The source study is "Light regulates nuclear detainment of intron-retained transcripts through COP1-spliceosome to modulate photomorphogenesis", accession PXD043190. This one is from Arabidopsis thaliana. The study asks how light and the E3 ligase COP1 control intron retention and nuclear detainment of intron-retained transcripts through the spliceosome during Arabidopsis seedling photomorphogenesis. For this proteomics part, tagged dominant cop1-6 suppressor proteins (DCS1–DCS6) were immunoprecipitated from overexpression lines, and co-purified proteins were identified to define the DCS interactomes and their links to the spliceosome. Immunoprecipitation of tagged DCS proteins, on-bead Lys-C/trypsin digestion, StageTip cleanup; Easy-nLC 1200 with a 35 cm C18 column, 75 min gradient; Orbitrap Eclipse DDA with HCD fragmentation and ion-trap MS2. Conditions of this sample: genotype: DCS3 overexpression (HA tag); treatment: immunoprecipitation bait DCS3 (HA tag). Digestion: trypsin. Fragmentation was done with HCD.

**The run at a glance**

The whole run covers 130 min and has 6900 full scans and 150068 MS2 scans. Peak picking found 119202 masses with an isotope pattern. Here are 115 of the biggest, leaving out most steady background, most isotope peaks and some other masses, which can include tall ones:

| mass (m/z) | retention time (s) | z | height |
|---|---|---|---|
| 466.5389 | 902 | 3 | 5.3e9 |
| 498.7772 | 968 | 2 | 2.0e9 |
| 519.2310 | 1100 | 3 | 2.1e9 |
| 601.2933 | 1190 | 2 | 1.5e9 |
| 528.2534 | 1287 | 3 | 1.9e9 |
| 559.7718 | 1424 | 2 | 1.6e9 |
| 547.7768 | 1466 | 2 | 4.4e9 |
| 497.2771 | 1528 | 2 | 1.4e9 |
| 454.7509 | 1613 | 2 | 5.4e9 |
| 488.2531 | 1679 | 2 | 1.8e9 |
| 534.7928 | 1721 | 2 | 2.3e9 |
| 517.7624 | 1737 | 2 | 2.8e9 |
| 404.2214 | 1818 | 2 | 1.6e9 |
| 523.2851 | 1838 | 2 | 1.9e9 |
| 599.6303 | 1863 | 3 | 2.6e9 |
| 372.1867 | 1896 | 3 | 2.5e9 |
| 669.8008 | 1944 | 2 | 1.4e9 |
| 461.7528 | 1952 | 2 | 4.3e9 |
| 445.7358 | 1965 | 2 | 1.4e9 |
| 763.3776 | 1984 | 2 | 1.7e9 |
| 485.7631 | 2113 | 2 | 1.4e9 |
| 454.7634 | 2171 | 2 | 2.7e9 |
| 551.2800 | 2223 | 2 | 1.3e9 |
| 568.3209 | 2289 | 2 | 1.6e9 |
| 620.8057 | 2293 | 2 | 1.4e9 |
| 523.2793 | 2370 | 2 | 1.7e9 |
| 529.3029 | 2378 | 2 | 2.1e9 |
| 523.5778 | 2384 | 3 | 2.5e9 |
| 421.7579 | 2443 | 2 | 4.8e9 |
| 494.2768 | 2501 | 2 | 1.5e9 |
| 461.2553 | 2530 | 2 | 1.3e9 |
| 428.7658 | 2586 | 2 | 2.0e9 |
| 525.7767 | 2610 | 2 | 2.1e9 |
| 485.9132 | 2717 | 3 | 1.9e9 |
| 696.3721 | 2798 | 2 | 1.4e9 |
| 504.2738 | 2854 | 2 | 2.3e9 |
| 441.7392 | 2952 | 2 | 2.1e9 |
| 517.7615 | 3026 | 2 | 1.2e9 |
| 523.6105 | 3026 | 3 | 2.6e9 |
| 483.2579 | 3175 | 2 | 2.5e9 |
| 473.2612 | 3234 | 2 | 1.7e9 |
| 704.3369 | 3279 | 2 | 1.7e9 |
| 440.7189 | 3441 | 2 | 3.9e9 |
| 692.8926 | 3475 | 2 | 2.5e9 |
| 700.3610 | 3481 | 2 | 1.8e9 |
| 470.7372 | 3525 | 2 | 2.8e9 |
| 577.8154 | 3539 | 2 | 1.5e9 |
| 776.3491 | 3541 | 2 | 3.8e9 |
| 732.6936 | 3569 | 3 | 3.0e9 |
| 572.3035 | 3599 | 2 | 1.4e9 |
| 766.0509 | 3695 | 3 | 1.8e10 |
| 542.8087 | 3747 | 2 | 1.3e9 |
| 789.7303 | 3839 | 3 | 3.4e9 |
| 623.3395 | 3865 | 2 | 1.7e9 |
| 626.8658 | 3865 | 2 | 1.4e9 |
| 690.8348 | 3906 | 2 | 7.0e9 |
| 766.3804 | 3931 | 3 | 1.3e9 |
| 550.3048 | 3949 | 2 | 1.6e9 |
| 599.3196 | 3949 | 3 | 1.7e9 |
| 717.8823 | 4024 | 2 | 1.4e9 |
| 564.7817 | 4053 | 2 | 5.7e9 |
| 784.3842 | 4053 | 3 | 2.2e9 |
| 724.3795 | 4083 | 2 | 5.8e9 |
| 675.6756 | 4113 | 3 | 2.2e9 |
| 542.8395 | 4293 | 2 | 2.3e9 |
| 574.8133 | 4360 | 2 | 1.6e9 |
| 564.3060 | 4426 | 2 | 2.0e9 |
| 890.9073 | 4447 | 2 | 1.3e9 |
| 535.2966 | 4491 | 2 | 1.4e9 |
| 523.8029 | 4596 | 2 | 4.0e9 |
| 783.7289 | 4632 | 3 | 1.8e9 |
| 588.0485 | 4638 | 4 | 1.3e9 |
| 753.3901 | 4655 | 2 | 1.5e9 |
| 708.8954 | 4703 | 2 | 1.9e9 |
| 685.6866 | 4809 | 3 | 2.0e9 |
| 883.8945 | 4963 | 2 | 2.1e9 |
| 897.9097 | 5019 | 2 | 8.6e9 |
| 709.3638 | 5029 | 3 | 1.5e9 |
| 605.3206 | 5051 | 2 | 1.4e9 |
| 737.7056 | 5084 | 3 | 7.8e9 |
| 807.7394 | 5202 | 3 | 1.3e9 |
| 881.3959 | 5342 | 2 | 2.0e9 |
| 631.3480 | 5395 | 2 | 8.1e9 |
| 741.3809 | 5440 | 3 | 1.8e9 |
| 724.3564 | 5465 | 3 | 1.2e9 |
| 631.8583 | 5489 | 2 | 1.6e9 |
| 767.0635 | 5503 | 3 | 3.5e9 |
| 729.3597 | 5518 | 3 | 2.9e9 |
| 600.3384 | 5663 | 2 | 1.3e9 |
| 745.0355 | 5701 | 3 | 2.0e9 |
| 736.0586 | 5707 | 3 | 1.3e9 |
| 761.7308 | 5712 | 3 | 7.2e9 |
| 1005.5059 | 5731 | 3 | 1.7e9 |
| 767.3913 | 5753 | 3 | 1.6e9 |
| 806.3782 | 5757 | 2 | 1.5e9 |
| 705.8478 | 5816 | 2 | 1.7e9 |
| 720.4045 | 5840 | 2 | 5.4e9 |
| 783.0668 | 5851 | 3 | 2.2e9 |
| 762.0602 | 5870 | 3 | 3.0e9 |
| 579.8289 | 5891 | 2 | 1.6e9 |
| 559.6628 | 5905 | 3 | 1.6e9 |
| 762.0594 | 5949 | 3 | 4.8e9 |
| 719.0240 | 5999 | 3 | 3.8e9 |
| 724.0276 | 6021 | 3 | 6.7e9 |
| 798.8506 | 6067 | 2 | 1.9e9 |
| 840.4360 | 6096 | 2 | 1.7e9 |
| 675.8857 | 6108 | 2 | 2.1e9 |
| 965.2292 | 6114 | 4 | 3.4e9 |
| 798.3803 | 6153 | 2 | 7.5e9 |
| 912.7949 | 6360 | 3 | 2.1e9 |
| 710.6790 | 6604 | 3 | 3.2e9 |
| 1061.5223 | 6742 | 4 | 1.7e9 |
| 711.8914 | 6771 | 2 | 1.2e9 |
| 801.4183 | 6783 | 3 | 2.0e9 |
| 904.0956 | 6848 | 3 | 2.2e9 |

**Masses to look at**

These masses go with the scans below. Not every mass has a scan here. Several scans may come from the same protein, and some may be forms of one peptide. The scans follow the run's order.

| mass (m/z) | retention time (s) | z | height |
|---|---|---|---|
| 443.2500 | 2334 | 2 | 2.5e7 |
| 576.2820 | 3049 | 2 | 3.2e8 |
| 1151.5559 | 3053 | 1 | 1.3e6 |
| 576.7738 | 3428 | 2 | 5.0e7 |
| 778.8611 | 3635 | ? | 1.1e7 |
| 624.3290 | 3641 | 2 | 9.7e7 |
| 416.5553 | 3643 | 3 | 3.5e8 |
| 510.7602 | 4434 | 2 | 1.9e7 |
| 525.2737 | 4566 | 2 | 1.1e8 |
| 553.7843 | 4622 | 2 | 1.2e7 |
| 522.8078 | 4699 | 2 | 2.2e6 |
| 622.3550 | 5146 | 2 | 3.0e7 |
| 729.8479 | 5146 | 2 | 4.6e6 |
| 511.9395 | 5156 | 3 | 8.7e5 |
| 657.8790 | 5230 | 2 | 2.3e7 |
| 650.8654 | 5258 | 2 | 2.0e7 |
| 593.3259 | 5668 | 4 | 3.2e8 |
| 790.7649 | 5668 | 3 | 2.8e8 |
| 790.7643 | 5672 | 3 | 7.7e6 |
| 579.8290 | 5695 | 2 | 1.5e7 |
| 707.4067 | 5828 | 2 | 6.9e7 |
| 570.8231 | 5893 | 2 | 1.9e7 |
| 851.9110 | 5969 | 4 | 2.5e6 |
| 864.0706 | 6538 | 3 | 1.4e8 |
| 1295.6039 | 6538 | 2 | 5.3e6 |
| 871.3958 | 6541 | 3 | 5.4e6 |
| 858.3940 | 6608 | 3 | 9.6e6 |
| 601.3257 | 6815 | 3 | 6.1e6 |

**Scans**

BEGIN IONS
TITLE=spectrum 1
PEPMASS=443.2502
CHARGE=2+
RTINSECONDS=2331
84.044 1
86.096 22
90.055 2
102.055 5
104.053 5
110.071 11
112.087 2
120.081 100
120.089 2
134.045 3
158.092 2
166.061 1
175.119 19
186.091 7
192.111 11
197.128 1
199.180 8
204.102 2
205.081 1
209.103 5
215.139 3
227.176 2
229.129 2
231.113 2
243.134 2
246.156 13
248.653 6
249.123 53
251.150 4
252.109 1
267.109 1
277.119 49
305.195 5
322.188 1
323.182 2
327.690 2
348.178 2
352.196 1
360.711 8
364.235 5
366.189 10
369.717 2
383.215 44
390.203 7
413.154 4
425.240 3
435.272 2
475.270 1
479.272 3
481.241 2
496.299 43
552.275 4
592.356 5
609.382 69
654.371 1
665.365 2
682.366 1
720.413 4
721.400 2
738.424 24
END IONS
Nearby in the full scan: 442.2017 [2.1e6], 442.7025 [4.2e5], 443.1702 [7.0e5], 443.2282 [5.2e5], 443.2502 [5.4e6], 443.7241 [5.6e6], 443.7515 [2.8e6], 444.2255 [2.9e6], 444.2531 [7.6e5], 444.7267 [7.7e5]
ID: FELIHAR (firm, 99%)
From: Chlorophyll a-b binding protein CP26, chloroplastic (LHCB5, Q9XF89) (or a close relative)
Interpreted peaks: immonium E-H2O 84.044, immonium L/I 86.096, immonium E 102.055, immonium H 110.071, immonium R-NH3 112.087, immonium F 120.081, y1-NH3 158.092, y1 175.119, internal LI-CO 199.180, internal HA 209.103, internal EL-CO 215.139, internal LI 227.176, y2-NH3 229.129, internal EL 243.134, y2 246.156, y4++ 248.653, a2 249.123, internal IH 251.150, b2 277.119, y5++ 305.195, internal IHA 322.188, y6-H2O++ 360.711, internal LIH 364.235, y3-NH3 366.189, y6++ 369.717, y3 383.215, b3 390.203, internal LIHA 435.272, y4-NH3 479.272, y4 496.299, y5-NH3 592.356, y5 609.382, y6-H2O 720.413, y6-NH3 721.400, y6 738.424

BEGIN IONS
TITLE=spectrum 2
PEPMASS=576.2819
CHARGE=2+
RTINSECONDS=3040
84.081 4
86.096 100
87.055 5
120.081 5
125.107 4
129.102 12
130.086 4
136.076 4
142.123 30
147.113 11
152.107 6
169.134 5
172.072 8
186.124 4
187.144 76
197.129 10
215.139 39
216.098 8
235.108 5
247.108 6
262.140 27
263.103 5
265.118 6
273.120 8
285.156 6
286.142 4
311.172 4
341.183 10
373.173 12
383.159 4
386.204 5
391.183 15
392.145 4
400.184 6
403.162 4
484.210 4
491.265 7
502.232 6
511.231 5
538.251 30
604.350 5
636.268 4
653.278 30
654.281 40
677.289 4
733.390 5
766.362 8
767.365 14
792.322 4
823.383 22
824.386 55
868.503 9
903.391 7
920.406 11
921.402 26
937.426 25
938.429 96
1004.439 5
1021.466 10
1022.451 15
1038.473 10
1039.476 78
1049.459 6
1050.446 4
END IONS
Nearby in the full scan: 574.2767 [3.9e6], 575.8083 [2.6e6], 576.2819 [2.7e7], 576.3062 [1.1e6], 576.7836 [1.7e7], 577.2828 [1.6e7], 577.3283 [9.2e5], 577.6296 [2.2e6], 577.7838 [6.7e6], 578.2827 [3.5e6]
ID: ITNGLDFEDK (firm, 99%)
From: Chlorophyll a-b binding protein CP26, chloroplastic (LHCB5, Q9XF89)
Interpreted peaks: immonium K-NH3 84.081, immonium L/I 86.096, immonium N 87.055, immonium F 120.081, y1-H2O 129.102, y1-NH3 130.086, y1 147.113, internal NG 172.072, a2 187.144, b2-H2O 197.129, b2 215.139, internal TN 216.098, internal DF-CO 235.108, y2 262.140, internal DF 263.103, internal TNG 273.120, internal NGL 285.156, internal GLD 286.142, b3-H2O 311.172, y3-H2O 373.173, b4 386.204, y3 391.183, internal DFE 392.145, internal NGLD 400.184, y9-NH3++ 511.231, y4 538.251, y5 653.278, y6 766.362, y7 823.383, y8-NH3 920.406, y8 937.426, y9 1038.473

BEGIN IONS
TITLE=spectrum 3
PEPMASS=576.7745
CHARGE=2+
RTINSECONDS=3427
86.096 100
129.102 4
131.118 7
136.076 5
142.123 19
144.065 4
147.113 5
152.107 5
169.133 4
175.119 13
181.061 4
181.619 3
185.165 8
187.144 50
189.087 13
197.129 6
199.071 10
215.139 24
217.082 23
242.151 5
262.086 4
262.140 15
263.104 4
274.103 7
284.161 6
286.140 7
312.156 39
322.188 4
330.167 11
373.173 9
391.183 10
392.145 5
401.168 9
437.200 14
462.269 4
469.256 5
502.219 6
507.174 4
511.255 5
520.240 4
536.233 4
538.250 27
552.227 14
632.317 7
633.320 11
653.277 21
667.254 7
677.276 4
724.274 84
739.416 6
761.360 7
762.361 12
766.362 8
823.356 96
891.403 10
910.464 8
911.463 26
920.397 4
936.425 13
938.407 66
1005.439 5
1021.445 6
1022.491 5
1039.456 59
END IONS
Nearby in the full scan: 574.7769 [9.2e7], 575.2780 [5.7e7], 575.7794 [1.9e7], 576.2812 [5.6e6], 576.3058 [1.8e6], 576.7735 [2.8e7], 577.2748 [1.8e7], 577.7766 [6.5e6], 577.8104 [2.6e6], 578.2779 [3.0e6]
Compared with scan 2, the neutral mass is about 0.99 Da heavier. The peaks in common include scan 2's b2, y1, y2, y3, y4, y5 and y6. Shifted by that mass: scan 2's y8 to 938.407, y9 to 1039.456.
ID: ITN[Deamidated]GLDFEDK (firm, 99%)
From: Chlorophyll a-b binding protein CP26, chloroplastic (LHCB5, Q9XF89)
Interpreted peaks: immonium L/I 86.096, y1-H2O 129.102, y1 147.113, a2 187.144, internal TN[Deamidated]-CO 189.087, b2-H2O 197.129, internal TN[Deamidated]-H2O 199.071, b2 215.139, internal TN[Deamidated] 217.082, y2 262.140, internal DF 263.104, internal TN[Deamidated]G 274.103, internal N[Deamidated]GL 286.140, b3-H2O 312.156, b3 330.167, y3-H2O 373.173, y3 391.183, internal DFE 392.145, internal N[Deamidated]GLD 401.168, internal DFED 507.174, y4-H2O 520.240, y4 538.250, y5 653.277, b7 762.361, y6 766.362, b8 891.403, y8-H2O 920.397, y8 938.407, y9-H2O 1021.445, y9 1039.456

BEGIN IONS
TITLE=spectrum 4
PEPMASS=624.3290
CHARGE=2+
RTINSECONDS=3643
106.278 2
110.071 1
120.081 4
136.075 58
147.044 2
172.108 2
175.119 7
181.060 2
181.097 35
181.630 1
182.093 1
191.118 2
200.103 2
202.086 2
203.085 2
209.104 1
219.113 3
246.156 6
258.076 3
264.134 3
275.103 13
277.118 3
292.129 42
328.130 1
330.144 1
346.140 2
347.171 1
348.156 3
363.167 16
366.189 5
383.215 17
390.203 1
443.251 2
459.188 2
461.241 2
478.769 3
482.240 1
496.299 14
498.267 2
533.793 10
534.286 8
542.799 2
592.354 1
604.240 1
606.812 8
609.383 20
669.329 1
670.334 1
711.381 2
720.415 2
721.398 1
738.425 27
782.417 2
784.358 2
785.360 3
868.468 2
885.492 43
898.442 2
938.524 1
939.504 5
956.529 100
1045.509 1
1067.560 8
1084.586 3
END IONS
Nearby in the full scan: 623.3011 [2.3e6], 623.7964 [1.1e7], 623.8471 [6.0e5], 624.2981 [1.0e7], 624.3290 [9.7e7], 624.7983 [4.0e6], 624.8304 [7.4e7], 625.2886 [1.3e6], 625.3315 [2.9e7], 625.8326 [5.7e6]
Relative to scan 1, the neutral mass is about 362.16 Da heavier. Shared peaks include scan 1's y1, y2, y3, y4, y5 and y6.
ID: YQAFELIHAR (firm, 99%)
From: Chlorophyll a-b binding protein CP26, chloroplastic (LHCB5, Q9XF89)
Interpreted peaks: immonium H 110.071, immonium F 120.081, immonium Y 136.075, internal QA-CO 172.108, y1 175.119, internal AF-CO 191.118, internal QA 200.103, internal HA 209.104, internal AF 219.113, y2 246.156, a2 264.134, b2-NH3 275.103, internal FE 277.118, b2 292.129, internal AFE-H2O 330.144, b3-NH3 346.140, internal QAF 347.171, internal AFE 348.156, b3 363.167, y3-NH3 366.189, y3 383.215, internal FEL 390.203, y7++ 443.251, internal AFEL 461.241, y8++ 478.769, y4 496.299, y9-H2O++ 533.793, y9-NH3++ 534.286, y9++ 542.799, y5-NH3 592.354, y5 609.383, y6-H2O 720.415, y6-NH3 721.398, y6 738.425, y7-NH3 868.468, y7 885.492, y8-H2O 938.524, y8-NH3 939.504, y8 956.529, y9-NH3 1067.560, y9 1084.586

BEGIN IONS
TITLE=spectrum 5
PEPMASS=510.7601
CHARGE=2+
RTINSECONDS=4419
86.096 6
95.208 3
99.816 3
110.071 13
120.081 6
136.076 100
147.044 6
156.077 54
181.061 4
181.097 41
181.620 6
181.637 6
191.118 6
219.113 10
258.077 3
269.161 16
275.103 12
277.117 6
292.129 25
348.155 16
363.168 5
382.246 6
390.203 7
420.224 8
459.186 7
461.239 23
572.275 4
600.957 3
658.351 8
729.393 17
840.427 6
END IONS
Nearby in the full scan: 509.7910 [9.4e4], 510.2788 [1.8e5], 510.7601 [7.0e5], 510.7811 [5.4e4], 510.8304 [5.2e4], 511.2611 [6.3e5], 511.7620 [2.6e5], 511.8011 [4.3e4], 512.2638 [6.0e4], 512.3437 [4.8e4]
Compared with scan 4, the neutral mass is about 227.14 Da lighter. Shared peaks include that scan's b2 and b3. Moved by the same mass: that scan's y3 to 156.077 (y1 here), y4 to 269.161 (y2 here), y5 to 382.246 (y3 here), y7 to 658.351 (y5 here), y8 to 729.393 (y6 here).
ID: YQAFELIH (firm, 99%)
From: Chlorophyll a-b binding protein CP26, chloroplastic (LHCB5, Q9XF89)
Interpreted peaks: immonium L/I 86.096, immonium H 110.071, immonium F 120.081, immonium Y 136.076, y1 156.077, internal AF-CO 191.118, internal AF 219.113, y2 269.161, b2-NH3 275.103, internal FE 277.117, b2 292.129, internal AFE 348.155, b3 363.168, y3 382.246, internal FEL 390.203, y7-H2O++ 420.224, internal AFEL 461.239, y5 658.351, y6 729.393, y7-NH3 840.427

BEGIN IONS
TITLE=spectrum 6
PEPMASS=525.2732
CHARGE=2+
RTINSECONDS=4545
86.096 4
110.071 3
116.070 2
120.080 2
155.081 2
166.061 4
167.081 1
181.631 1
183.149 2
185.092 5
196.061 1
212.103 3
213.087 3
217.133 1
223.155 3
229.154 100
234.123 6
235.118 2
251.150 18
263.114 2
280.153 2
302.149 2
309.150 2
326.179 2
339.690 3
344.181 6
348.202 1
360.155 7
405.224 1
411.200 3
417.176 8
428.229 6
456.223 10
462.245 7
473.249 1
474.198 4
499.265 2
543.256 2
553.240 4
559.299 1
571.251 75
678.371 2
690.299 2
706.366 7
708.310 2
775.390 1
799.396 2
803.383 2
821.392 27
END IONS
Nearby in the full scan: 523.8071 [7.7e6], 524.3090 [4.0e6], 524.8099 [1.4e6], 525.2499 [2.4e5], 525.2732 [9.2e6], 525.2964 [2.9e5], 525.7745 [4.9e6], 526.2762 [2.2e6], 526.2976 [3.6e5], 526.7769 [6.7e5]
ID: LHPGGPFDPL (firm, 99%)
From: Chlorophyll a-b binding protein CP26, chloroplastic (LHCB5, Q9XF89)
Interpreted peaks: immonium L/I 86.096, immonium H 110.071, immonium F 120.080, internal PG 155.081, internal DP-CO 185.092, internal PGG 212.103, internal DP 213.087, a2 223.155, y2 229.154, internal HP 235.118, b2 251.150, b6++ 280.153, internal GPF 302.149, y3 344.181, b3 348.202, internal PFD 360.155, b4 405.224, b8++ 411.200, internal GPFD 417.176, internal PGGPF 456.223, b5 462.245, b6 559.299, internal PGGPFD 571.251, a7 678.371, b7 706.366, y8 799.396, b8-H2O 803.383, b8 821.392

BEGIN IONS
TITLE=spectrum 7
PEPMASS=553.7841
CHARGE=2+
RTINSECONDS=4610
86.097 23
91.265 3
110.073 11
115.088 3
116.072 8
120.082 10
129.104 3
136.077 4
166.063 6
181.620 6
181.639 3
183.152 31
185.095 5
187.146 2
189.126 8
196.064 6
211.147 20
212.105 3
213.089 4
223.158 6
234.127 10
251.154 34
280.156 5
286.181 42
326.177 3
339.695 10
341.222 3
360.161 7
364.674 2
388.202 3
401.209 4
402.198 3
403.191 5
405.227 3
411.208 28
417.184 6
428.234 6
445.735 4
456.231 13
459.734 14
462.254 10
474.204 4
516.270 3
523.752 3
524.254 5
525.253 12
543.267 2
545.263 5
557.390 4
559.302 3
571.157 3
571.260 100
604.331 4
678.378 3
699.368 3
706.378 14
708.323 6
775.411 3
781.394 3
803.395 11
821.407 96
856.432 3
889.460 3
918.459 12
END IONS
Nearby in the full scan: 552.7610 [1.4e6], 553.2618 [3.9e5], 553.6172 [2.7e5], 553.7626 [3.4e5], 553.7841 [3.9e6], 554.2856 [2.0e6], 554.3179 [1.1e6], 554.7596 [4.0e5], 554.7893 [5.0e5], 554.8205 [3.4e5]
Against scan 6, the neutral mass is about 57.02 Da heavier. The peaks in common include that scan's b2, b4, b5, b6, b6++, b7, b8 and b8++. Moved by the same mass: that scan's y2 to 286.181 (y3 here), y3 to 401.209 (y4 here), y8 to 856.432 (y9 here).
ID: LHPGGPFDPLG (firm, 99%)
From: Chlorophyll a-b binding protein CP26, chloroplastic (LHCB5, Q9XF89)
Interpreted peaks: immonium L/I 86.097, immonium H 110.073, immonium F 120.082, internal PL-CO 183.152, internal DP-CO 185.095, y2 189.126, internal PL 211.147, internal PGG 212.105, internal DP 213.089, a2 223.158, b2 251.154, b6++ 280.156, y3 286.181, internal DPL 326.177, internal PFD 360.161, y4 401.209, b8-H2O++ 402.198, b4 405.227, b8++ 411.208, internal GPFD 417.184, internal PGGPF 456.231, b9++ 459.734, b5 462.254, b10++ 516.270, b6 559.302, internal PGGPFD 571.260, a7 678.378, b7 706.378, b8-H2O 803.395, b8 821.407, y9 856.432, b9 918.459

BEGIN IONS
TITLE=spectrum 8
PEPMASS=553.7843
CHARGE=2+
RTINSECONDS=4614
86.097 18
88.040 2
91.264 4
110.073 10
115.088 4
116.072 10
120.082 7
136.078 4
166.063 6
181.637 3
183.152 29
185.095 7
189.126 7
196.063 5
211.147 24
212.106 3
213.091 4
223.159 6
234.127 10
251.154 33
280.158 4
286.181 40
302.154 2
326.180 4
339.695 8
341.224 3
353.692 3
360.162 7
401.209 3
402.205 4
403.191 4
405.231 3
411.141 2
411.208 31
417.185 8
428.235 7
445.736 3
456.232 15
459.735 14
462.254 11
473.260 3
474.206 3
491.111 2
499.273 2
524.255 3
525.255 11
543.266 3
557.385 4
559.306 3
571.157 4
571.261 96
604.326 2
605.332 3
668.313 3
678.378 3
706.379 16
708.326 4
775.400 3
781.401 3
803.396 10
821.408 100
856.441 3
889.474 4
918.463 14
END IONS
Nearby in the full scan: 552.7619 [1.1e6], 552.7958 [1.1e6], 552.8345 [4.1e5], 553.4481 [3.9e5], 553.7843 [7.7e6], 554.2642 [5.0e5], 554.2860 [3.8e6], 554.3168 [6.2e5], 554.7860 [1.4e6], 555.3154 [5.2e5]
The same precursor as scan 7 and at about the same time. Recurring here: scan 7's b8, b8++, b9, b9++, y2, y3, y4 and y9.
ID: LHPGGPFDPLG (firm, 99%)
From: Chlorophyll a-b binding protein CP26, chloroplastic (LHCB5, Q9XF89)
Interpreted peaks: immonium L/I 86.097, immonium D 88.040, immonium H 110.073, immonium F 120.082, internal PL-CO 183.152, internal DP-CO 185.095, y2 189.126, internal PL 211.147, internal PGG 212.106, internal DP 213.091, a2 223.159, b2 251.154, b6++ 280.158, y3 286.181, internal GPF 302.154, b7++ 353.692, internal PFD 360.162, y4 401.209, b8-H2O++ 402.205, b4 405.231, b8++ 411.208, internal GPFD 417.185, internal PGGPF 456.232, b9++ 459.735, b5 462.254, b6 559.306, internal PGGPFD 571.261, b7 706.379, b8-H2O 803.396, b8 821.408, y9 856.441, b9 918.463

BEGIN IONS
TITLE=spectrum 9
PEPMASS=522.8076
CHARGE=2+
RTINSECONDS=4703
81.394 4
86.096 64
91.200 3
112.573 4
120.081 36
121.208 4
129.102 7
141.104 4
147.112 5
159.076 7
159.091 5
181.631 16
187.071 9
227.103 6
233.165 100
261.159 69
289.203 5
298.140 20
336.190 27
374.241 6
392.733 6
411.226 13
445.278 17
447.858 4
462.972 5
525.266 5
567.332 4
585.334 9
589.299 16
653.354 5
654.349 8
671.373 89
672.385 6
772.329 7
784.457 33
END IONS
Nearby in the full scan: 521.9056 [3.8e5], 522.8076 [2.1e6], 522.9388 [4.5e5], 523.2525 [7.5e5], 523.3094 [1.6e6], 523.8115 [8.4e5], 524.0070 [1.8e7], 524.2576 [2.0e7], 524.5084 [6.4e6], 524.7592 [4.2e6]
ID: FIIPEALNK (firm, 99%)
From: Chlorophyll a-b binding protein CP26, chloroplastic (LHCB5, Q9XF89)
Interpreted peaks: immonium L/I 86.096, immonium F 120.081, y1-H2O 129.102, y1 147.112, internal PE 227.103, a2 233.165, b2 261.159, internal PEA 298.140, y6++ 336.190, b3 374.241, y7++ 392.733, internal IPEA 411.226, y4 445.278, internal PEALN 525.266, b6-H2O 653.354, y6-NH3 654.349, b6 671.373, b7 784.457

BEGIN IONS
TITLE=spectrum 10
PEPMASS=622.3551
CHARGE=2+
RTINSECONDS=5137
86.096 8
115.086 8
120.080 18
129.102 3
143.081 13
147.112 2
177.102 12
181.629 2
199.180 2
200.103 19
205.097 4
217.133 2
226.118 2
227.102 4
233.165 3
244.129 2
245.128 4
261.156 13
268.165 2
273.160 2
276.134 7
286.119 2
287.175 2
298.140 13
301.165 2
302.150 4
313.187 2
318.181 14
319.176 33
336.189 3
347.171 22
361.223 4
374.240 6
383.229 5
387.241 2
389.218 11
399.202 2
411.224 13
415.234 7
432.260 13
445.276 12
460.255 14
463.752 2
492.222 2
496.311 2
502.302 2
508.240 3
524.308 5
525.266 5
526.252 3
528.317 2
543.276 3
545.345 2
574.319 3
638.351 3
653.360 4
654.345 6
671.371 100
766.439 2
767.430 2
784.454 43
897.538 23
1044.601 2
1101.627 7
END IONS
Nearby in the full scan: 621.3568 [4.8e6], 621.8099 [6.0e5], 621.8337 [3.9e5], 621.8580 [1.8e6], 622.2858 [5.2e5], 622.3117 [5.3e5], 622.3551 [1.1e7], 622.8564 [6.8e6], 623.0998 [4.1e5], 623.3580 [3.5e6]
Relative to scan 9, the neutral mass is about 199.10 Da heavier. The peaks in common include scan 9's y1, y4 and y6++. Shifted by that mass: scan 9's b2 to 460.255 (b5 here).
ID: AAGFIIPEALNK (firm, 99%)
From: Chlorophyll a-b binding protein CP26, chloroplastic (LHCB5, Q9XF89)
Interpreted peaks: immonium L/I 86.096, a2 115.086, immonium F 120.080, y1-H2O 129.102, b2 143.081, y1 147.112, internal GF-CO 177.102, b3 200.103, internal GF 205.097, internal PE 227.102, y2-NH3 244.129, y2 261.156, internal AGF 276.134, internal PEA 298.140, internal GFI 318.181, a4 319.176, y6++ 336.189, b4 347.171, y3 374.240, internal AGFI 389.218, internal IPEA 411.224, a5 432.260, y4 445.276, b5 460.255, internal PEALN 525.266, y5 574.319, y6-H2O 653.360, y6-NH3 654.345, y6 671.371, y7-H2O 766.439, y7-NH3 767.430, y7 784.454, y8 897.538, y9 1044.601, y10 1101.627

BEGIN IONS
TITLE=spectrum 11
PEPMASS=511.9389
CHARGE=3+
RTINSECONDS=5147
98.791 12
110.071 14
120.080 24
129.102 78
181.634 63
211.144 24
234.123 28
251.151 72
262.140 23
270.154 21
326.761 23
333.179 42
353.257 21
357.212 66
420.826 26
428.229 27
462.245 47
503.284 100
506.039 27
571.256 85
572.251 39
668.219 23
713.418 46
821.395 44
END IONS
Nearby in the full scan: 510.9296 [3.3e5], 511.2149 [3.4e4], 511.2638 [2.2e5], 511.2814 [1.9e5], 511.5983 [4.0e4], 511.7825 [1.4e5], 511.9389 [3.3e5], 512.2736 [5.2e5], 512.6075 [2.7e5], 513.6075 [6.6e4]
Relative to scan 8, the neutral mass is about 427.24 Da heavier. Recurring here: scan 8's b2, b5 and b8. Shifted by that mass: that scan's y3 to 713.418 (y7 here).
ID: LHPGGPFDPLGLAKD (good, 90%)
From: Chlorophyll a-b binding protein CP26, chloroplastic (LHCB5, Q9XF89)
Interpreted peaks: immonium H 110.071, immonium F 120.080, internal PL 211.144, b2 251.151, y2 262.140, y3 333.179, y7++ 357.212, b5 462.245, y5 503.284, y7 713.418, b8 821.395

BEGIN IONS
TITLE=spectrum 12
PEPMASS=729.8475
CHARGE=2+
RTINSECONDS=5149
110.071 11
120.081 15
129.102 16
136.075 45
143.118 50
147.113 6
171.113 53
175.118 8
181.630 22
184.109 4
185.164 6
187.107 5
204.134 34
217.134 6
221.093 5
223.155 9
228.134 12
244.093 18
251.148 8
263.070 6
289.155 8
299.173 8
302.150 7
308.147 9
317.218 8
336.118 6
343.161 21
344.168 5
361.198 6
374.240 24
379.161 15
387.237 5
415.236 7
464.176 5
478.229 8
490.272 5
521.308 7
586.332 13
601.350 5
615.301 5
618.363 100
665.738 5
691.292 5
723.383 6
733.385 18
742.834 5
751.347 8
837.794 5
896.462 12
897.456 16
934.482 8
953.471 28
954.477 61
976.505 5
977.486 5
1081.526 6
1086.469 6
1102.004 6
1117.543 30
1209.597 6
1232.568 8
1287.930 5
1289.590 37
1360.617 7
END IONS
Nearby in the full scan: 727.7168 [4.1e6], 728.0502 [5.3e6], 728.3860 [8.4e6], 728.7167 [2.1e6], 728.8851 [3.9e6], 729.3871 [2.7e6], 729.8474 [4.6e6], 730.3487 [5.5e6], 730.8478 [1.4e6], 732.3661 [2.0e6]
ID: VAGDYGYDPFGLGK (firm, 99%)
From: Chlorophyll a-b binding protein CP26, chloroplastic (LHCB5, Q9XF89)
Interpreted peaks: immonium F 120.081, y1-H2O 129.102, immonium Y 136.075, a2 143.118, y1 147.113, b2 171.113, y2-NH3 187.107, y2 204.134, internal YG 221.093, b3 228.134, internal AGD 244.093, internal PFG 302.150, y3 317.218, internal GDY 336.118, b4 343.161, y4 374.240, internal PFGL 415.236, y5 521.308, y6 618.363, y7 733.385, y9 953.471

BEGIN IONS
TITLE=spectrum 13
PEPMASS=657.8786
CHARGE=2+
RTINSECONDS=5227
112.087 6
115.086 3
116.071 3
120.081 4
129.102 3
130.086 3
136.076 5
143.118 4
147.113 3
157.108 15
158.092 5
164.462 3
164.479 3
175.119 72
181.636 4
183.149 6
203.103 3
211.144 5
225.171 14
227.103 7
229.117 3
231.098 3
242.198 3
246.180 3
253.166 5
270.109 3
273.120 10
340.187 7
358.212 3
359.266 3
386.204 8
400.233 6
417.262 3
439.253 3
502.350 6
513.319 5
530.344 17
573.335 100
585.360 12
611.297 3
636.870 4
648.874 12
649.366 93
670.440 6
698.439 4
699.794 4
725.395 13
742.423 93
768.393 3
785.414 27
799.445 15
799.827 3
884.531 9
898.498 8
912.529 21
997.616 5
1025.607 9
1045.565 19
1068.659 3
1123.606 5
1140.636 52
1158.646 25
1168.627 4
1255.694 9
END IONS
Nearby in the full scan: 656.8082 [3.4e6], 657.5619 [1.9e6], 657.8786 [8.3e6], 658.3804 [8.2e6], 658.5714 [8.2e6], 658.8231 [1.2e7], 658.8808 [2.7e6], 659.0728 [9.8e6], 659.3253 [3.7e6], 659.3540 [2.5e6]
ID: RIFLPDGLLDR (firm, 99%)
From: Chlorophyll a-b binding protein CP26, chloroplastic (LHCB5, Q9XF89)
Interpreted peaks: immonium R-NH3 112.087, immonium F 120.081, y1-H2O 157.108, y1-NH3 158.092, y1 175.119, internal LP-CO 183.149, internal LP 211.144, internal LD 229.117, a2 242.198, b2-NH3 253.166, internal PDG 270.109, y2-NH3 273.120, internal FLP 358.212, y3-NH3 386.204, b3 417.262, a4 502.350, b4 530.344, y5 573.335, p-H2O++ 648.874, p-NH3++ 649.366, b6-NH3 725.395, b6 742.423, y7-NH3 768.393, y7 785.414, b7 799.445, a8 884.531, y8 898.498, b8 912.529, a9 997.616, b9 1025.607, y9 1045.565, b10-NH3 1123.606, b10 1140.636, y10 1158.646

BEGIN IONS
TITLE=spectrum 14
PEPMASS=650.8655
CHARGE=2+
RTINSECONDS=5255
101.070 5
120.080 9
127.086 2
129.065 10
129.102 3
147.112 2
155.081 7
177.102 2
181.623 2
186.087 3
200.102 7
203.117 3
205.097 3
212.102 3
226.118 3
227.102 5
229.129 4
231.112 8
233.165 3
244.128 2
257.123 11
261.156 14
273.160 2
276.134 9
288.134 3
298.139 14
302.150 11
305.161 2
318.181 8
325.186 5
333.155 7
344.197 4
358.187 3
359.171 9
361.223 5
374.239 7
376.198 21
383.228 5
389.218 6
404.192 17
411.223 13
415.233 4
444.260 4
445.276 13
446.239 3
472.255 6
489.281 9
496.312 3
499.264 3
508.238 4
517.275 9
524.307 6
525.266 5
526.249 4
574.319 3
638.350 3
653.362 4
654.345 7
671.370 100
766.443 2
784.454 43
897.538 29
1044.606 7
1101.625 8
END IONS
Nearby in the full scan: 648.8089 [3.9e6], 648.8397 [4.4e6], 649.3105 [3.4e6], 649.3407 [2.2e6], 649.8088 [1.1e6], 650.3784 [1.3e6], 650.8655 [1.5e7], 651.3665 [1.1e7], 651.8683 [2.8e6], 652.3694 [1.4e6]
Against scan 10, this peptide measures about 57.02 Da heavier. Shared peaks include scan 10's y3, y4, y5, y6, y7, y8, y9 and y10. Shifted by that mass: scan 10's b2 to 200.102 (b3 here), b3 to 257.123 (b4 here), b4 to 404.192 (b5 here), b5 to 517.275 (b6 here).
ID: GAAGFIIPEALNK (firm, 99%)
From: Chlorophyll a-b binding protein CP26, chloroplastic (LHCB5, Q9XF89)
Interpreted peaks: a2 101.070, immonium F 120.080, b2 129.065, y1-H2O 129.102, y1 147.112, internal GF-CO 177.102, b3 200.102, internal GF 205.097, internal PE 227.102, a4 229.129, y2-NH3 244.128, b4 257.123, y2 261.156, internal AGF 276.134, internal PEA 298.139, internal GFI 318.181, y3 374.239, a5 376.198, internal AGFI 389.218, b5 404.192, internal IPEA 411.223, y4 445.276, a6 489.281, b6-H2O 499.264, b6 517.275, internal PEALN 525.266, y5 574.319, y6-H2O 653.362, y6-NH3 654.345, y6 671.370, y7-H2O 766.443, y7 784.454, y8 897.538, y9 1044.606, y10 1101.625

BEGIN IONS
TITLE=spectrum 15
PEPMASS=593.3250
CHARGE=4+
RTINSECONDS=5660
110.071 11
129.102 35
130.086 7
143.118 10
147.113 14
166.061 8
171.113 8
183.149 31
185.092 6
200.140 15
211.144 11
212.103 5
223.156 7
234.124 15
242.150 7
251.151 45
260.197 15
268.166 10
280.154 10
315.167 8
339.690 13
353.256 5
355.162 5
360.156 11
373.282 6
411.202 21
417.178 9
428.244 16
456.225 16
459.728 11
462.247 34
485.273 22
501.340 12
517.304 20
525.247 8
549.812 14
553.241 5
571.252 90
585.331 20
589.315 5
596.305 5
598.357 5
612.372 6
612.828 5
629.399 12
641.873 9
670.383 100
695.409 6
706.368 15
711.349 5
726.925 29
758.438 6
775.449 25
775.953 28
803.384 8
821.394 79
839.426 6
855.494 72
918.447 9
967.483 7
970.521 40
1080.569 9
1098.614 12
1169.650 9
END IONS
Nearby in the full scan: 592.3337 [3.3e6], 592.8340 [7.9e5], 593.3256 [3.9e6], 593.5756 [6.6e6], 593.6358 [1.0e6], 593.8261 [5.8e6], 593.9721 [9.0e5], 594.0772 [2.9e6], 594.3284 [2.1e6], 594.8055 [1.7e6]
Relative to scan 11, the neutral mass is about 836.48 Da heavier. Recurring here: scan 11's b2, b5 and b8. Shifted by that mass, divided by the ion's charge: scan 11's y2 to 1098.614 (y10 here), y3 to 1169.650 (y11 here), y7++ to 775.449 (y15++ here).
ID: LHPGGPFDPLGLAKDPEQGALLK (firm, 99%)
From: Chlorophyll a-b binding protein CP26, chloroplastic (LHCB5, Q9XF89)
Interpreted peaks: immonium H 110.071, y1-H2O 129.102, y1-NH3 130.086, internal LG-CO 143.118, y1 147.113, internal LG 171.113, internal PL-CO 183.149, internal AK 200.140, internal PL 211.144, internal PGG 212.103, a2 223.156, internal GLA 242.150, b2 251.151, y2 260.197, internal PLG 268.166, b6++ 280.154, internal AKD 315.167, internal PEQ 355.162, internal PFD 360.156, y3 373.282, b8++ 411.202, internal GPFD 417.178, internal PGGPF 456.225, b9++ 459.728, b5 462.247, y5 501.340, y15+++ 517.304, y10++ 549.812, internal PGGPFD 571.252, y11++ 585.331, internal PEQGAL 596.305, y6-NH3 612.372, y6 629.399, y12++ 641.873, y13++ 670.383, b7 706.368, y14++ 726.925, y7 758.438, y15++ 775.449, y15++ 13C 775.953, b8-H2O 803.384, b8 821.394, y8 855.494, b9 918.447, y9 970.521, y10 1098.614, y11 1169.650

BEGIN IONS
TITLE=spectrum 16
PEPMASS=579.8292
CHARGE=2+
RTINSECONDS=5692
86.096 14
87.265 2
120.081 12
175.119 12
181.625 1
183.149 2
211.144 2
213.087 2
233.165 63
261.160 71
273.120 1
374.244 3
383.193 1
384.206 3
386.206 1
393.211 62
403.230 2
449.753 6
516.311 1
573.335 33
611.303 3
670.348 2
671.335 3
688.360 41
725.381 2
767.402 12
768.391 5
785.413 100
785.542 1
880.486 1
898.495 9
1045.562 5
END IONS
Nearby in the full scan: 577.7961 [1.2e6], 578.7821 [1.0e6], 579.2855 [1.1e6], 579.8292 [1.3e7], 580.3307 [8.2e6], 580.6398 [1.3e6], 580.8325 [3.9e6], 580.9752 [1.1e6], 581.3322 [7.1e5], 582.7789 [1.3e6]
Compared with scan 13, the neutral mass is about 156.10 Da lighter. Shared peaks include scan 13's y1, y5, y7, y8 and y9. Moved by the same mass: scan 13's b3 to 261.160 (b2 here), b4 to 374.244 (b3 here).
ID: IFLPDGLLDR (firm, 99%)
From: Chlorophyll a-b binding protein CP26, chloroplastic (LHCB5, Q9XF89)
Interpreted peaks: immonium L/I 86.096, immonium F 120.081, y1 175.119, internal LP-CO 183.149, internal LP 211.144, internal PD 213.087, a2 233.165, b2 261.160, y2-NH3 273.120, b3 374.244, internal LPDG 383.193, y7-H2O++ 384.206, y3-NH3 386.206, y7++ 393.211, y3 403.230, y8++ 449.753, y4 516.311, y5 573.335, internal PDGLLD 611.303, y6-H2O 670.348, y6-NH3 671.335, y6 688.360, y7-H2O 767.402, y7-NH3 768.391, y7 785.413, y8-H2O 880.486, y8 898.495, y9 1045.562

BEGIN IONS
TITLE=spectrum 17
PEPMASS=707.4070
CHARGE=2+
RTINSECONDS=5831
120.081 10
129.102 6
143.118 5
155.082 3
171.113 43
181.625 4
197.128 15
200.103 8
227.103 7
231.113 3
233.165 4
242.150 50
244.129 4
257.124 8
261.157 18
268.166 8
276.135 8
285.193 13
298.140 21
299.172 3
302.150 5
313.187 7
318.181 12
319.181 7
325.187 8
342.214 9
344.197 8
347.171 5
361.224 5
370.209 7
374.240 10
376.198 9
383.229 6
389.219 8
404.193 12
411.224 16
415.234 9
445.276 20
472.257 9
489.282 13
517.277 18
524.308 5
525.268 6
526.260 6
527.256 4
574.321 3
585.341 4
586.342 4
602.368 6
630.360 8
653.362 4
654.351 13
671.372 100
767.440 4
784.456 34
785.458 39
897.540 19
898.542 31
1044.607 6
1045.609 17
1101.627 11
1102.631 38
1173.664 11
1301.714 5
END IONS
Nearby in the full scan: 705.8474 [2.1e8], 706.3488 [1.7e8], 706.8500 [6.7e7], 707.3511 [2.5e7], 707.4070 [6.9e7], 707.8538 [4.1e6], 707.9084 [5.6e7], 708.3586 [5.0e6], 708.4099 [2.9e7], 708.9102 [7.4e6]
Relative to scan 14, this peptide measures about 113.08 Da heavier. The peaks in common include scan 14's y3, y4, y5, y6, y7, y8, y9 and y10. Shifted by that mass: scan 14's b2 to 242.150 (b3 here), b3 to 313.187 (b4 here), b4 to 370.209 (b5 here), b5 to 517.277 (b6 here), b6 to 630.360 (b7 here).
ID: LGAAGFIIPEALNK (firm, 99%)
From: Chlorophyll a-b binding protein CP26, chloroplastic (LHCB5, Q9XF89)
Interpreted peaks: immonium F 120.081, y1-H2O 129.102, a2 143.118, b2 171.113, internal GAA 200.103, internal PE 227.103, b3 242.150, y2-NH3 244.129, internal GAAG 257.124, y2 261.157, internal AGF 276.135, a4 285.193, internal PEA 298.140, internal ALN 299.172, b4 313.187, internal GFI 318.181, a5 342.214, internal AAGF 347.171, b5 370.209, y3 374.240, internal AGFI 389.219, internal IPEA 411.224, y4 445.276, a6 489.282, b6 517.277, internal PEALN 525.268, y5 574.321, a7 602.368, b7 630.360, y6-H2O 653.362, y6-NH3 654.351, y6 671.372, y7 784.456, y8 897.540, y9 1044.607, y10 1101.627

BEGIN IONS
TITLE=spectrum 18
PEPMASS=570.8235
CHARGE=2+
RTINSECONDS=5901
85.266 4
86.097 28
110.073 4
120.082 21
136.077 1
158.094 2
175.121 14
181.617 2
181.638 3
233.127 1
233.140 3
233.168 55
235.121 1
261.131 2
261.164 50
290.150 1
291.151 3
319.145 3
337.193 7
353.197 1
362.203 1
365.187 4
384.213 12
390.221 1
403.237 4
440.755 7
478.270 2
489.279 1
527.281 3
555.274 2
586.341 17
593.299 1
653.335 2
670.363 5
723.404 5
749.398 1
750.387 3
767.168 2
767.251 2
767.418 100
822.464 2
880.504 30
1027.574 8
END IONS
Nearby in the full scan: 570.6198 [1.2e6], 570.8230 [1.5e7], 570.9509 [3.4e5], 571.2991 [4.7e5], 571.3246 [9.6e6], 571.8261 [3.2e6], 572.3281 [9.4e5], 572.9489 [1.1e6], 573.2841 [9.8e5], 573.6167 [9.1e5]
Relative to scan 16, this peptide measures about 18.01 Da lighter. Recurring here: scan 16's b2, y1 and y3. Moved by the same mass, divided by the ion's charge: that scan's y6 to 670.363, y7 to 767.418, y7++ to 384.213, y8 to 880.504, y8++ to 440.755.
ID: IFLPD[Dehydrated]GLLDR (good, 85%)
From: Chlorophyll a-b binding protein CP26, chloroplastic (LHCB5, Q9XF89)
Interpreted peaks: immonium L/I 86.097, immonium F 120.082, y1-NH3 158.094, y1 175.121, a2 233.168, b2 261.164, y2 290.150, internal LPD[Dehydrated]G 365.187, y7++ 384.213, y3 403.237, y8++ 440.755, internal PD[Dehydrated]GLL 478.270, internal PD[Dehydrated]GLLD 593.299, y6-NH3 653.335, y6 670.363, y7-NH3 750.387, y7 767.418, y8 880.504, y9 1027.574

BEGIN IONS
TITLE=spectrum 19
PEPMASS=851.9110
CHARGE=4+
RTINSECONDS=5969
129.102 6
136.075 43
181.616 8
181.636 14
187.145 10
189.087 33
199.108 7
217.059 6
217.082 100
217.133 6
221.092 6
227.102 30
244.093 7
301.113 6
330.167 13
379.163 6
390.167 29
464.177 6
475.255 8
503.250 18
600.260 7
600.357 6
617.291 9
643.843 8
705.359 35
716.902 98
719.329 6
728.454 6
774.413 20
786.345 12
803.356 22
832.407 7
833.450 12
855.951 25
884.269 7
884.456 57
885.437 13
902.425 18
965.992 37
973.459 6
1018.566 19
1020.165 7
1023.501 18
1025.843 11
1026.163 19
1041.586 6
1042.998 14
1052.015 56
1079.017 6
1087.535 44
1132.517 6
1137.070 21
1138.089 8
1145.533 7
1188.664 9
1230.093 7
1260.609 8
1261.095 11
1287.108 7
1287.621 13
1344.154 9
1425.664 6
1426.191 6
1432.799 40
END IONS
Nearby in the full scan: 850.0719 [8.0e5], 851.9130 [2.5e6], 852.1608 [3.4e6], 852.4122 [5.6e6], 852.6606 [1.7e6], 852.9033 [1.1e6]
ID: SEIPEYLNGEVAGDYGYDPFGLGKKPENFAK (firm, 99%)
From: Chlorophyll a-b binding protein CP26, chloroplastic (LHCB5, Q9XF89)
Interpreted peaks: y1-H2O 129.102, immonium Y 136.075, a2 189.087, internal PE-CO 199.108, b2 217.082, internal YG 221.092, internal PE 227.102, internal EN 244.093, internal NGE 301.113, b3 330.167, internal PEY 390.167, internal IPEY 503.250, internal PEYLN 617.291, y6 705.359, y13++ 716.902, b6 719.329, y14++ 774.413, b7 832.407, y7 833.450, y15++ 855.951, y16++ 884.456, y17++ 965.992, y9 1018.566, y18++ 1023.501, y28+++ 1025.843, y19-H2O++ 1042.998, y19++ 1052.015, y20-NH3++ 1079.017, y20++ 1087.535, b10 1132.517, y21++ 1137.070, y11 1188.664, y23++ 1230.093, y24++ 1287.108, y13 1432.799

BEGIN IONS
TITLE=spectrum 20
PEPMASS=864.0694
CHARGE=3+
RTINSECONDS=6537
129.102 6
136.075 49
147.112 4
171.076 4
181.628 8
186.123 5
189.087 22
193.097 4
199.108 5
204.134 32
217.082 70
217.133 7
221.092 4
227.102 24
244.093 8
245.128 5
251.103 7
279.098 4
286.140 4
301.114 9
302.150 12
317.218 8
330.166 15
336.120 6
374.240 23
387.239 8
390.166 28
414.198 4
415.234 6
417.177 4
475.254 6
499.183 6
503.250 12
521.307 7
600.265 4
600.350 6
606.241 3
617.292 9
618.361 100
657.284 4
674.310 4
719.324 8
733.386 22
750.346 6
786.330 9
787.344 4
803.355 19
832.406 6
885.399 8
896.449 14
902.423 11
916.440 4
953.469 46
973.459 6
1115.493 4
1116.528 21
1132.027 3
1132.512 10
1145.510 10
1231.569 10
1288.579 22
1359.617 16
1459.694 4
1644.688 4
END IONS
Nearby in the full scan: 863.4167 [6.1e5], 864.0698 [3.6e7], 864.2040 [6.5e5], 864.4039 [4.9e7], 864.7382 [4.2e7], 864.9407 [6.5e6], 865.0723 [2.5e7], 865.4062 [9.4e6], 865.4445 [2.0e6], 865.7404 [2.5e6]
Relative to scan 19, the neutral mass is about 814.43 Da lighter. The peaks in common include scan 19's b2, b3, b6, b7 and b10. Moved by the same mass: scan 19's y9 to 204.134 (y2 here), y11 to 374.240 (y4 here), y13 to 618.361 (y6 here).
ID: SEIPEYLNGEVAGDYGYDPFGLGK (firm, 99%)
From: Chlorophyll a-b binding protein CP26, chloroplastic (LHCB5, Q9XF89)
Interpreted peaks: y1-H2O 129.102, immonium Y 136.075, y1 147.112, y2-H2O 186.123, a2 189.087, internal YG-CO 193.097, internal PE-CO 199.108, y2 204.134, b2 217.082, internal PF-CO 217.133, internal YG 221.092, internal PE 227.102, internal AGD 244.093, internal PF 245.128, internal DY-CO 251.103, internal DY 279.098, internal GEV 286.140, internal NGE 301.114, internal PFG 302.150, y3 317.218, b3 330.166, internal GDY 336.120, y4 374.240, internal PEY 390.166, internal LNGE 414.198, internal PFGL 415.234, internal DPFG 417.177, internal DYGY 499.183, internal IPEY 503.250, y5 521.307, internal PEYLN 617.292, y6 618.361, internal PEYLNG 674.310, b6 719.324, y7 733.386, b7 832.406, y8 896.449, y9 953.469, b10-NH3 1115.493, y10 1116.528, b10 1132.512, b11 1231.569, y12 1288.579

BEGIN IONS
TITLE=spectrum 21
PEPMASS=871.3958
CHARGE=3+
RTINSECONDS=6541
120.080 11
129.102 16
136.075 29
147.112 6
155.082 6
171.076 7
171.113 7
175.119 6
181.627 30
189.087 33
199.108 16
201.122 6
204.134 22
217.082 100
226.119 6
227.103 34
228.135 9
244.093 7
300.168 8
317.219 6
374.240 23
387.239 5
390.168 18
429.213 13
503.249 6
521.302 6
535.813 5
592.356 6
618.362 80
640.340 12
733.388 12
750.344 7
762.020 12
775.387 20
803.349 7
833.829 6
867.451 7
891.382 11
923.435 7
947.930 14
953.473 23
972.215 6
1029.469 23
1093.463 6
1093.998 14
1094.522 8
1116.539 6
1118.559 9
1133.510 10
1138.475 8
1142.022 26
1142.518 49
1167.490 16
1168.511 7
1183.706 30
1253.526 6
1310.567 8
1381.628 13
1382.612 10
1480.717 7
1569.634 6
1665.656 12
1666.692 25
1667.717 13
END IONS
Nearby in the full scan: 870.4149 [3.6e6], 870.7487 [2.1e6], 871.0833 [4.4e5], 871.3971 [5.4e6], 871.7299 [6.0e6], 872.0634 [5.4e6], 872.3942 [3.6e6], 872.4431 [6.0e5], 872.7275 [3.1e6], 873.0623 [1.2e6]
Relative to scan 20, the neutral mass is about 21.98 Da heavier. Shared peaks include scan 20's y2, y3, y4, y5, y6, y7, y9 and y10. Moved by the same mass: scan 20's y12 to 1310.567.
ID: SEIPEYLNGEVAGDYGYDPFGLGK and a sodium ion in place of a proton (+21.982 Da), position not fixed by the fragments (good, 90%)
From: Chlorophyll a-b binding protein CP26, chloroplastic (LHCB5, Q9XF89)
Interpreted peaks: immonium F 120.080, y1-H2O 129.102, immonium Y 136.075, y1 147.112, internal VA 171.113, a2 189.087, internal PE-CO 199.108, y2 204.134, b2 217.082, internal PE 227.103, internal LN 228.135, y3 317.219, y4 374.240, internal PEY 390.168, internal IPEY 503.249, y5 521.302, y6 618.362, y7 733.388, y9 953.473, y10 1116.539, y21-NH3++ 1133.510, y21++ 1142.022, y21++ 13C 1142.518, y12 1310.567

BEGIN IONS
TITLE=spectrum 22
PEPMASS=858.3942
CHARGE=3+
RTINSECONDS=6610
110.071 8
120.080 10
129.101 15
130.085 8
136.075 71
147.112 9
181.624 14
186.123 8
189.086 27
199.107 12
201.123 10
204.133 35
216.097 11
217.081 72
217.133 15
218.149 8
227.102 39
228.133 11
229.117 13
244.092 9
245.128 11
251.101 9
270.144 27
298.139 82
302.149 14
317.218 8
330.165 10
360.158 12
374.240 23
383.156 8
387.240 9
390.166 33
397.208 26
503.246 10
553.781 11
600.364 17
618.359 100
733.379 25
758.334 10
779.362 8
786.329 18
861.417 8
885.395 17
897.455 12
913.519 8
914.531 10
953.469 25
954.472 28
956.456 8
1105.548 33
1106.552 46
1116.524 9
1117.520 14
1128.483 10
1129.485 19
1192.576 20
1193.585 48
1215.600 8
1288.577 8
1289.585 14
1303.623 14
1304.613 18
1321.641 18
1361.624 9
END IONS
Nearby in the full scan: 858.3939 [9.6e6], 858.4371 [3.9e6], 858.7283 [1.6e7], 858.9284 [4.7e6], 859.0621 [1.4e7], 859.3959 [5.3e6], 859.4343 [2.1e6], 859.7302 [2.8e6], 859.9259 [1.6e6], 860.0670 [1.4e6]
ID: SEIPEYLN[Ammonia-loss]GEVAGDYGYDPFGLGK (speculative, 35%)
From: Chlorophyll a-b binding protein CP26, chloroplastic (LHCB5, Q9XF89), if the peptide is right
Interpreted peaks: immonium F 120.080, y1-H2O 129.101, y1-NH3 130.085, immonium Y 136.075, y1 147.112, y2-H2O 186.123, a2 189.086, y2 204.133, b2 217.081, internal VAG 228.133, internal AGD 244.092, internal PFG 302.149, y3 317.218, b3 330.165, y4 374.240, internal N[Ammonia-loss]GEV 383.156, internal PEY 390.166, internal IPEY 503.246, y6 618.359, y7 733.379, y9 953.469, y9 13C 954.472, y10 1116.524, y12 1288.577

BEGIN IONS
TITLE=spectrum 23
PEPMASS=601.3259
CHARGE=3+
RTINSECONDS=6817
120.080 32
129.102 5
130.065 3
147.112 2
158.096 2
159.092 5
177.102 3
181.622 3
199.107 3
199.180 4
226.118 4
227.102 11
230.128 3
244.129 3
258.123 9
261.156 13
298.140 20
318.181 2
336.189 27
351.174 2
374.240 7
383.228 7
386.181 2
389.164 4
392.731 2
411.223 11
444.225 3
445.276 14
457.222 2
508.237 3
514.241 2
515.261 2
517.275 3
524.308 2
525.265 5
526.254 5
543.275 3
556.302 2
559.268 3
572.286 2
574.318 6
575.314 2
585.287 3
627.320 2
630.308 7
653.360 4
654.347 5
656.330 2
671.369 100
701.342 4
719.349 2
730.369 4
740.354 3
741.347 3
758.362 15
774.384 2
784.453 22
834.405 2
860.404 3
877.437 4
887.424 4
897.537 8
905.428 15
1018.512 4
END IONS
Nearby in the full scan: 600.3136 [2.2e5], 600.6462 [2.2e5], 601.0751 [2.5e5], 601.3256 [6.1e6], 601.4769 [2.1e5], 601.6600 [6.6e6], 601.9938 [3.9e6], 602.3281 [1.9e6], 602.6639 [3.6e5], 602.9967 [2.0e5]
Relative to scan 17, the neutral mass is about 388.16 Da heavier. Recurring here: that scan's y2, y3, y4, y5, y6, y7 and y8. Shifted by that mass: scan 17's b2 to 559.268 (b5 here), b3 to 630.308 (b6 here), b4 to 701.342 (b7 here), b5 to 758.362 (b8 here), b6 to 905.428 (b9 here).
ID: WAMLGAAGFIIPEALNK (firm, 98%)
From: Chlorophyll a-b binding protein CP26, chloroplastic (LHCB5, Q9XF89)
Interpreted peaks: immonium F 120.080, y1-H2O 129.102, y1 147.112, immonium W 159.092, internal PE-CO 199.107, internal PE 227.102, a2 230.128, y2-NH3 244.129, b2 258.123, y2 261.156, internal PEA 298.140, internal GFI 318.181, y6++ 336.189, y3 374.240, b3 389.164, y7++ 392.731, internal IPEA 411.223, y4 445.276, internal PEALN 525.265, y5-H2O 556.302, b5 559.268, y5 574.318, b6 630.308, y6-H2O 653.360, y6-NH3 654.347, y6 671.369, b7 701.342, a8 730.369, b8-H2O 740.354, b8 758.362, y7 784.453, a9 877.437, b9-H2O 887.424, y8 897.537, b9 905.428, b10 1018.512

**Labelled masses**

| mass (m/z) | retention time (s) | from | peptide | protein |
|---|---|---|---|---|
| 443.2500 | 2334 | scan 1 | FELIHAR | LHCB5 (or a close relative) |
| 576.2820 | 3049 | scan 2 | ITNGLDFEDK | LHCB5 |
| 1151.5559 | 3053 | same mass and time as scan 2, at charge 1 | ITNGLDFEDK | LHCB5 |
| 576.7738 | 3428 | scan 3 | ITN[Deamidated]GLDFEDK | LHCB5 |
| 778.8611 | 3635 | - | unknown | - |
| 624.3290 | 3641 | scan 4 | YQAFELIHAR | LHCB5 |
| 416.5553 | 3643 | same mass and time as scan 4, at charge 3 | YQAFELIHAR | LHCB5 |
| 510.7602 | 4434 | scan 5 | YQAFELIH | LHCB5 |
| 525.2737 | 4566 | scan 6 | LHPGGPFDPL | LHCB5 |
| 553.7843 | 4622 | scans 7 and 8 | LHPGGPFDPLG | LHCB5 |
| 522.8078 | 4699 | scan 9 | FIIPEALNK | LHCB5 |
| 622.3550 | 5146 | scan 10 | AAGFIIPEALNK | LHCB5 |
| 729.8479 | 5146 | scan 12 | VAGDYGYDPFGLGK | LHCB5 |
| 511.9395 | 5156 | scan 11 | LHPGGPFDPLGLAKD | LHCB5 |
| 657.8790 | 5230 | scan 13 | RIFLPDGLLDR | LHCB5 |
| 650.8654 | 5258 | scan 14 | GAAGFIIPEALNK | LHCB5 |
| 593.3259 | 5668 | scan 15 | LHPGGPFDPLGLAKDPEQGALLK | LHCB5 |
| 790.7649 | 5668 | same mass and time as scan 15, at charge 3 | LHPGGPFDPLGLAKDPEQGALLK | LHCB5 |
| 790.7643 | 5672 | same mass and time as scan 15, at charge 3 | LHPGGPFDPLGLAKDPEQGALLK | LHCB5 |
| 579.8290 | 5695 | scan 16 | IFLPDGLLDR | LHCB5 |
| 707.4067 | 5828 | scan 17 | LGAAGFIIPEALNK | LHCB5 |
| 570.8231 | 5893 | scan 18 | IFLPD[Dehydrated]GLLDR | LHCB5 |
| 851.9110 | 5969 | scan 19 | SEIPEYLNGEVAGDYGYDPFGLGKKPENFAK | LHCB5 |
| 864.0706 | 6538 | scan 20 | SEIPEYLNGEVAGDYGYDPFGLGK | LHCB5 |
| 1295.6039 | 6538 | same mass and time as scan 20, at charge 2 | SEIPEYLNGEVAGDYGYDPFGLGK | LHCB5 |
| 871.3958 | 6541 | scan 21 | SEIPEYLNGEVAGDYGYDPFGLGK and a sodium ion in place of a proton (+21.982 Da), position not fixed by the fragments | LHCB5 |
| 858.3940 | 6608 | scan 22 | SEIPEYLN[Ammonia-loss]GEVAGDYGYDPFGLGK (only a guess) | LHCB5, if the peptide is right |
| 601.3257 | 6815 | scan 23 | WAMLGAAGFIIPEALNK | LHCB5 |

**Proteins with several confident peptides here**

- Scans 1, 2, 3, 4, 5, 6, 7, 8, 9, 10, 11, 12, 13, 14, 15, 16, 17, 18, 19, 20, 21 and 23: 18 peptides of Chlorophyll a-b binding protein CP26, chloroplastic (LHCB5, Q9XF89). These scans cover residues 68-136 and 190-222 of its 280 residues. 1 of the peptides could also come from a close relative. Scan 22 may belong here too.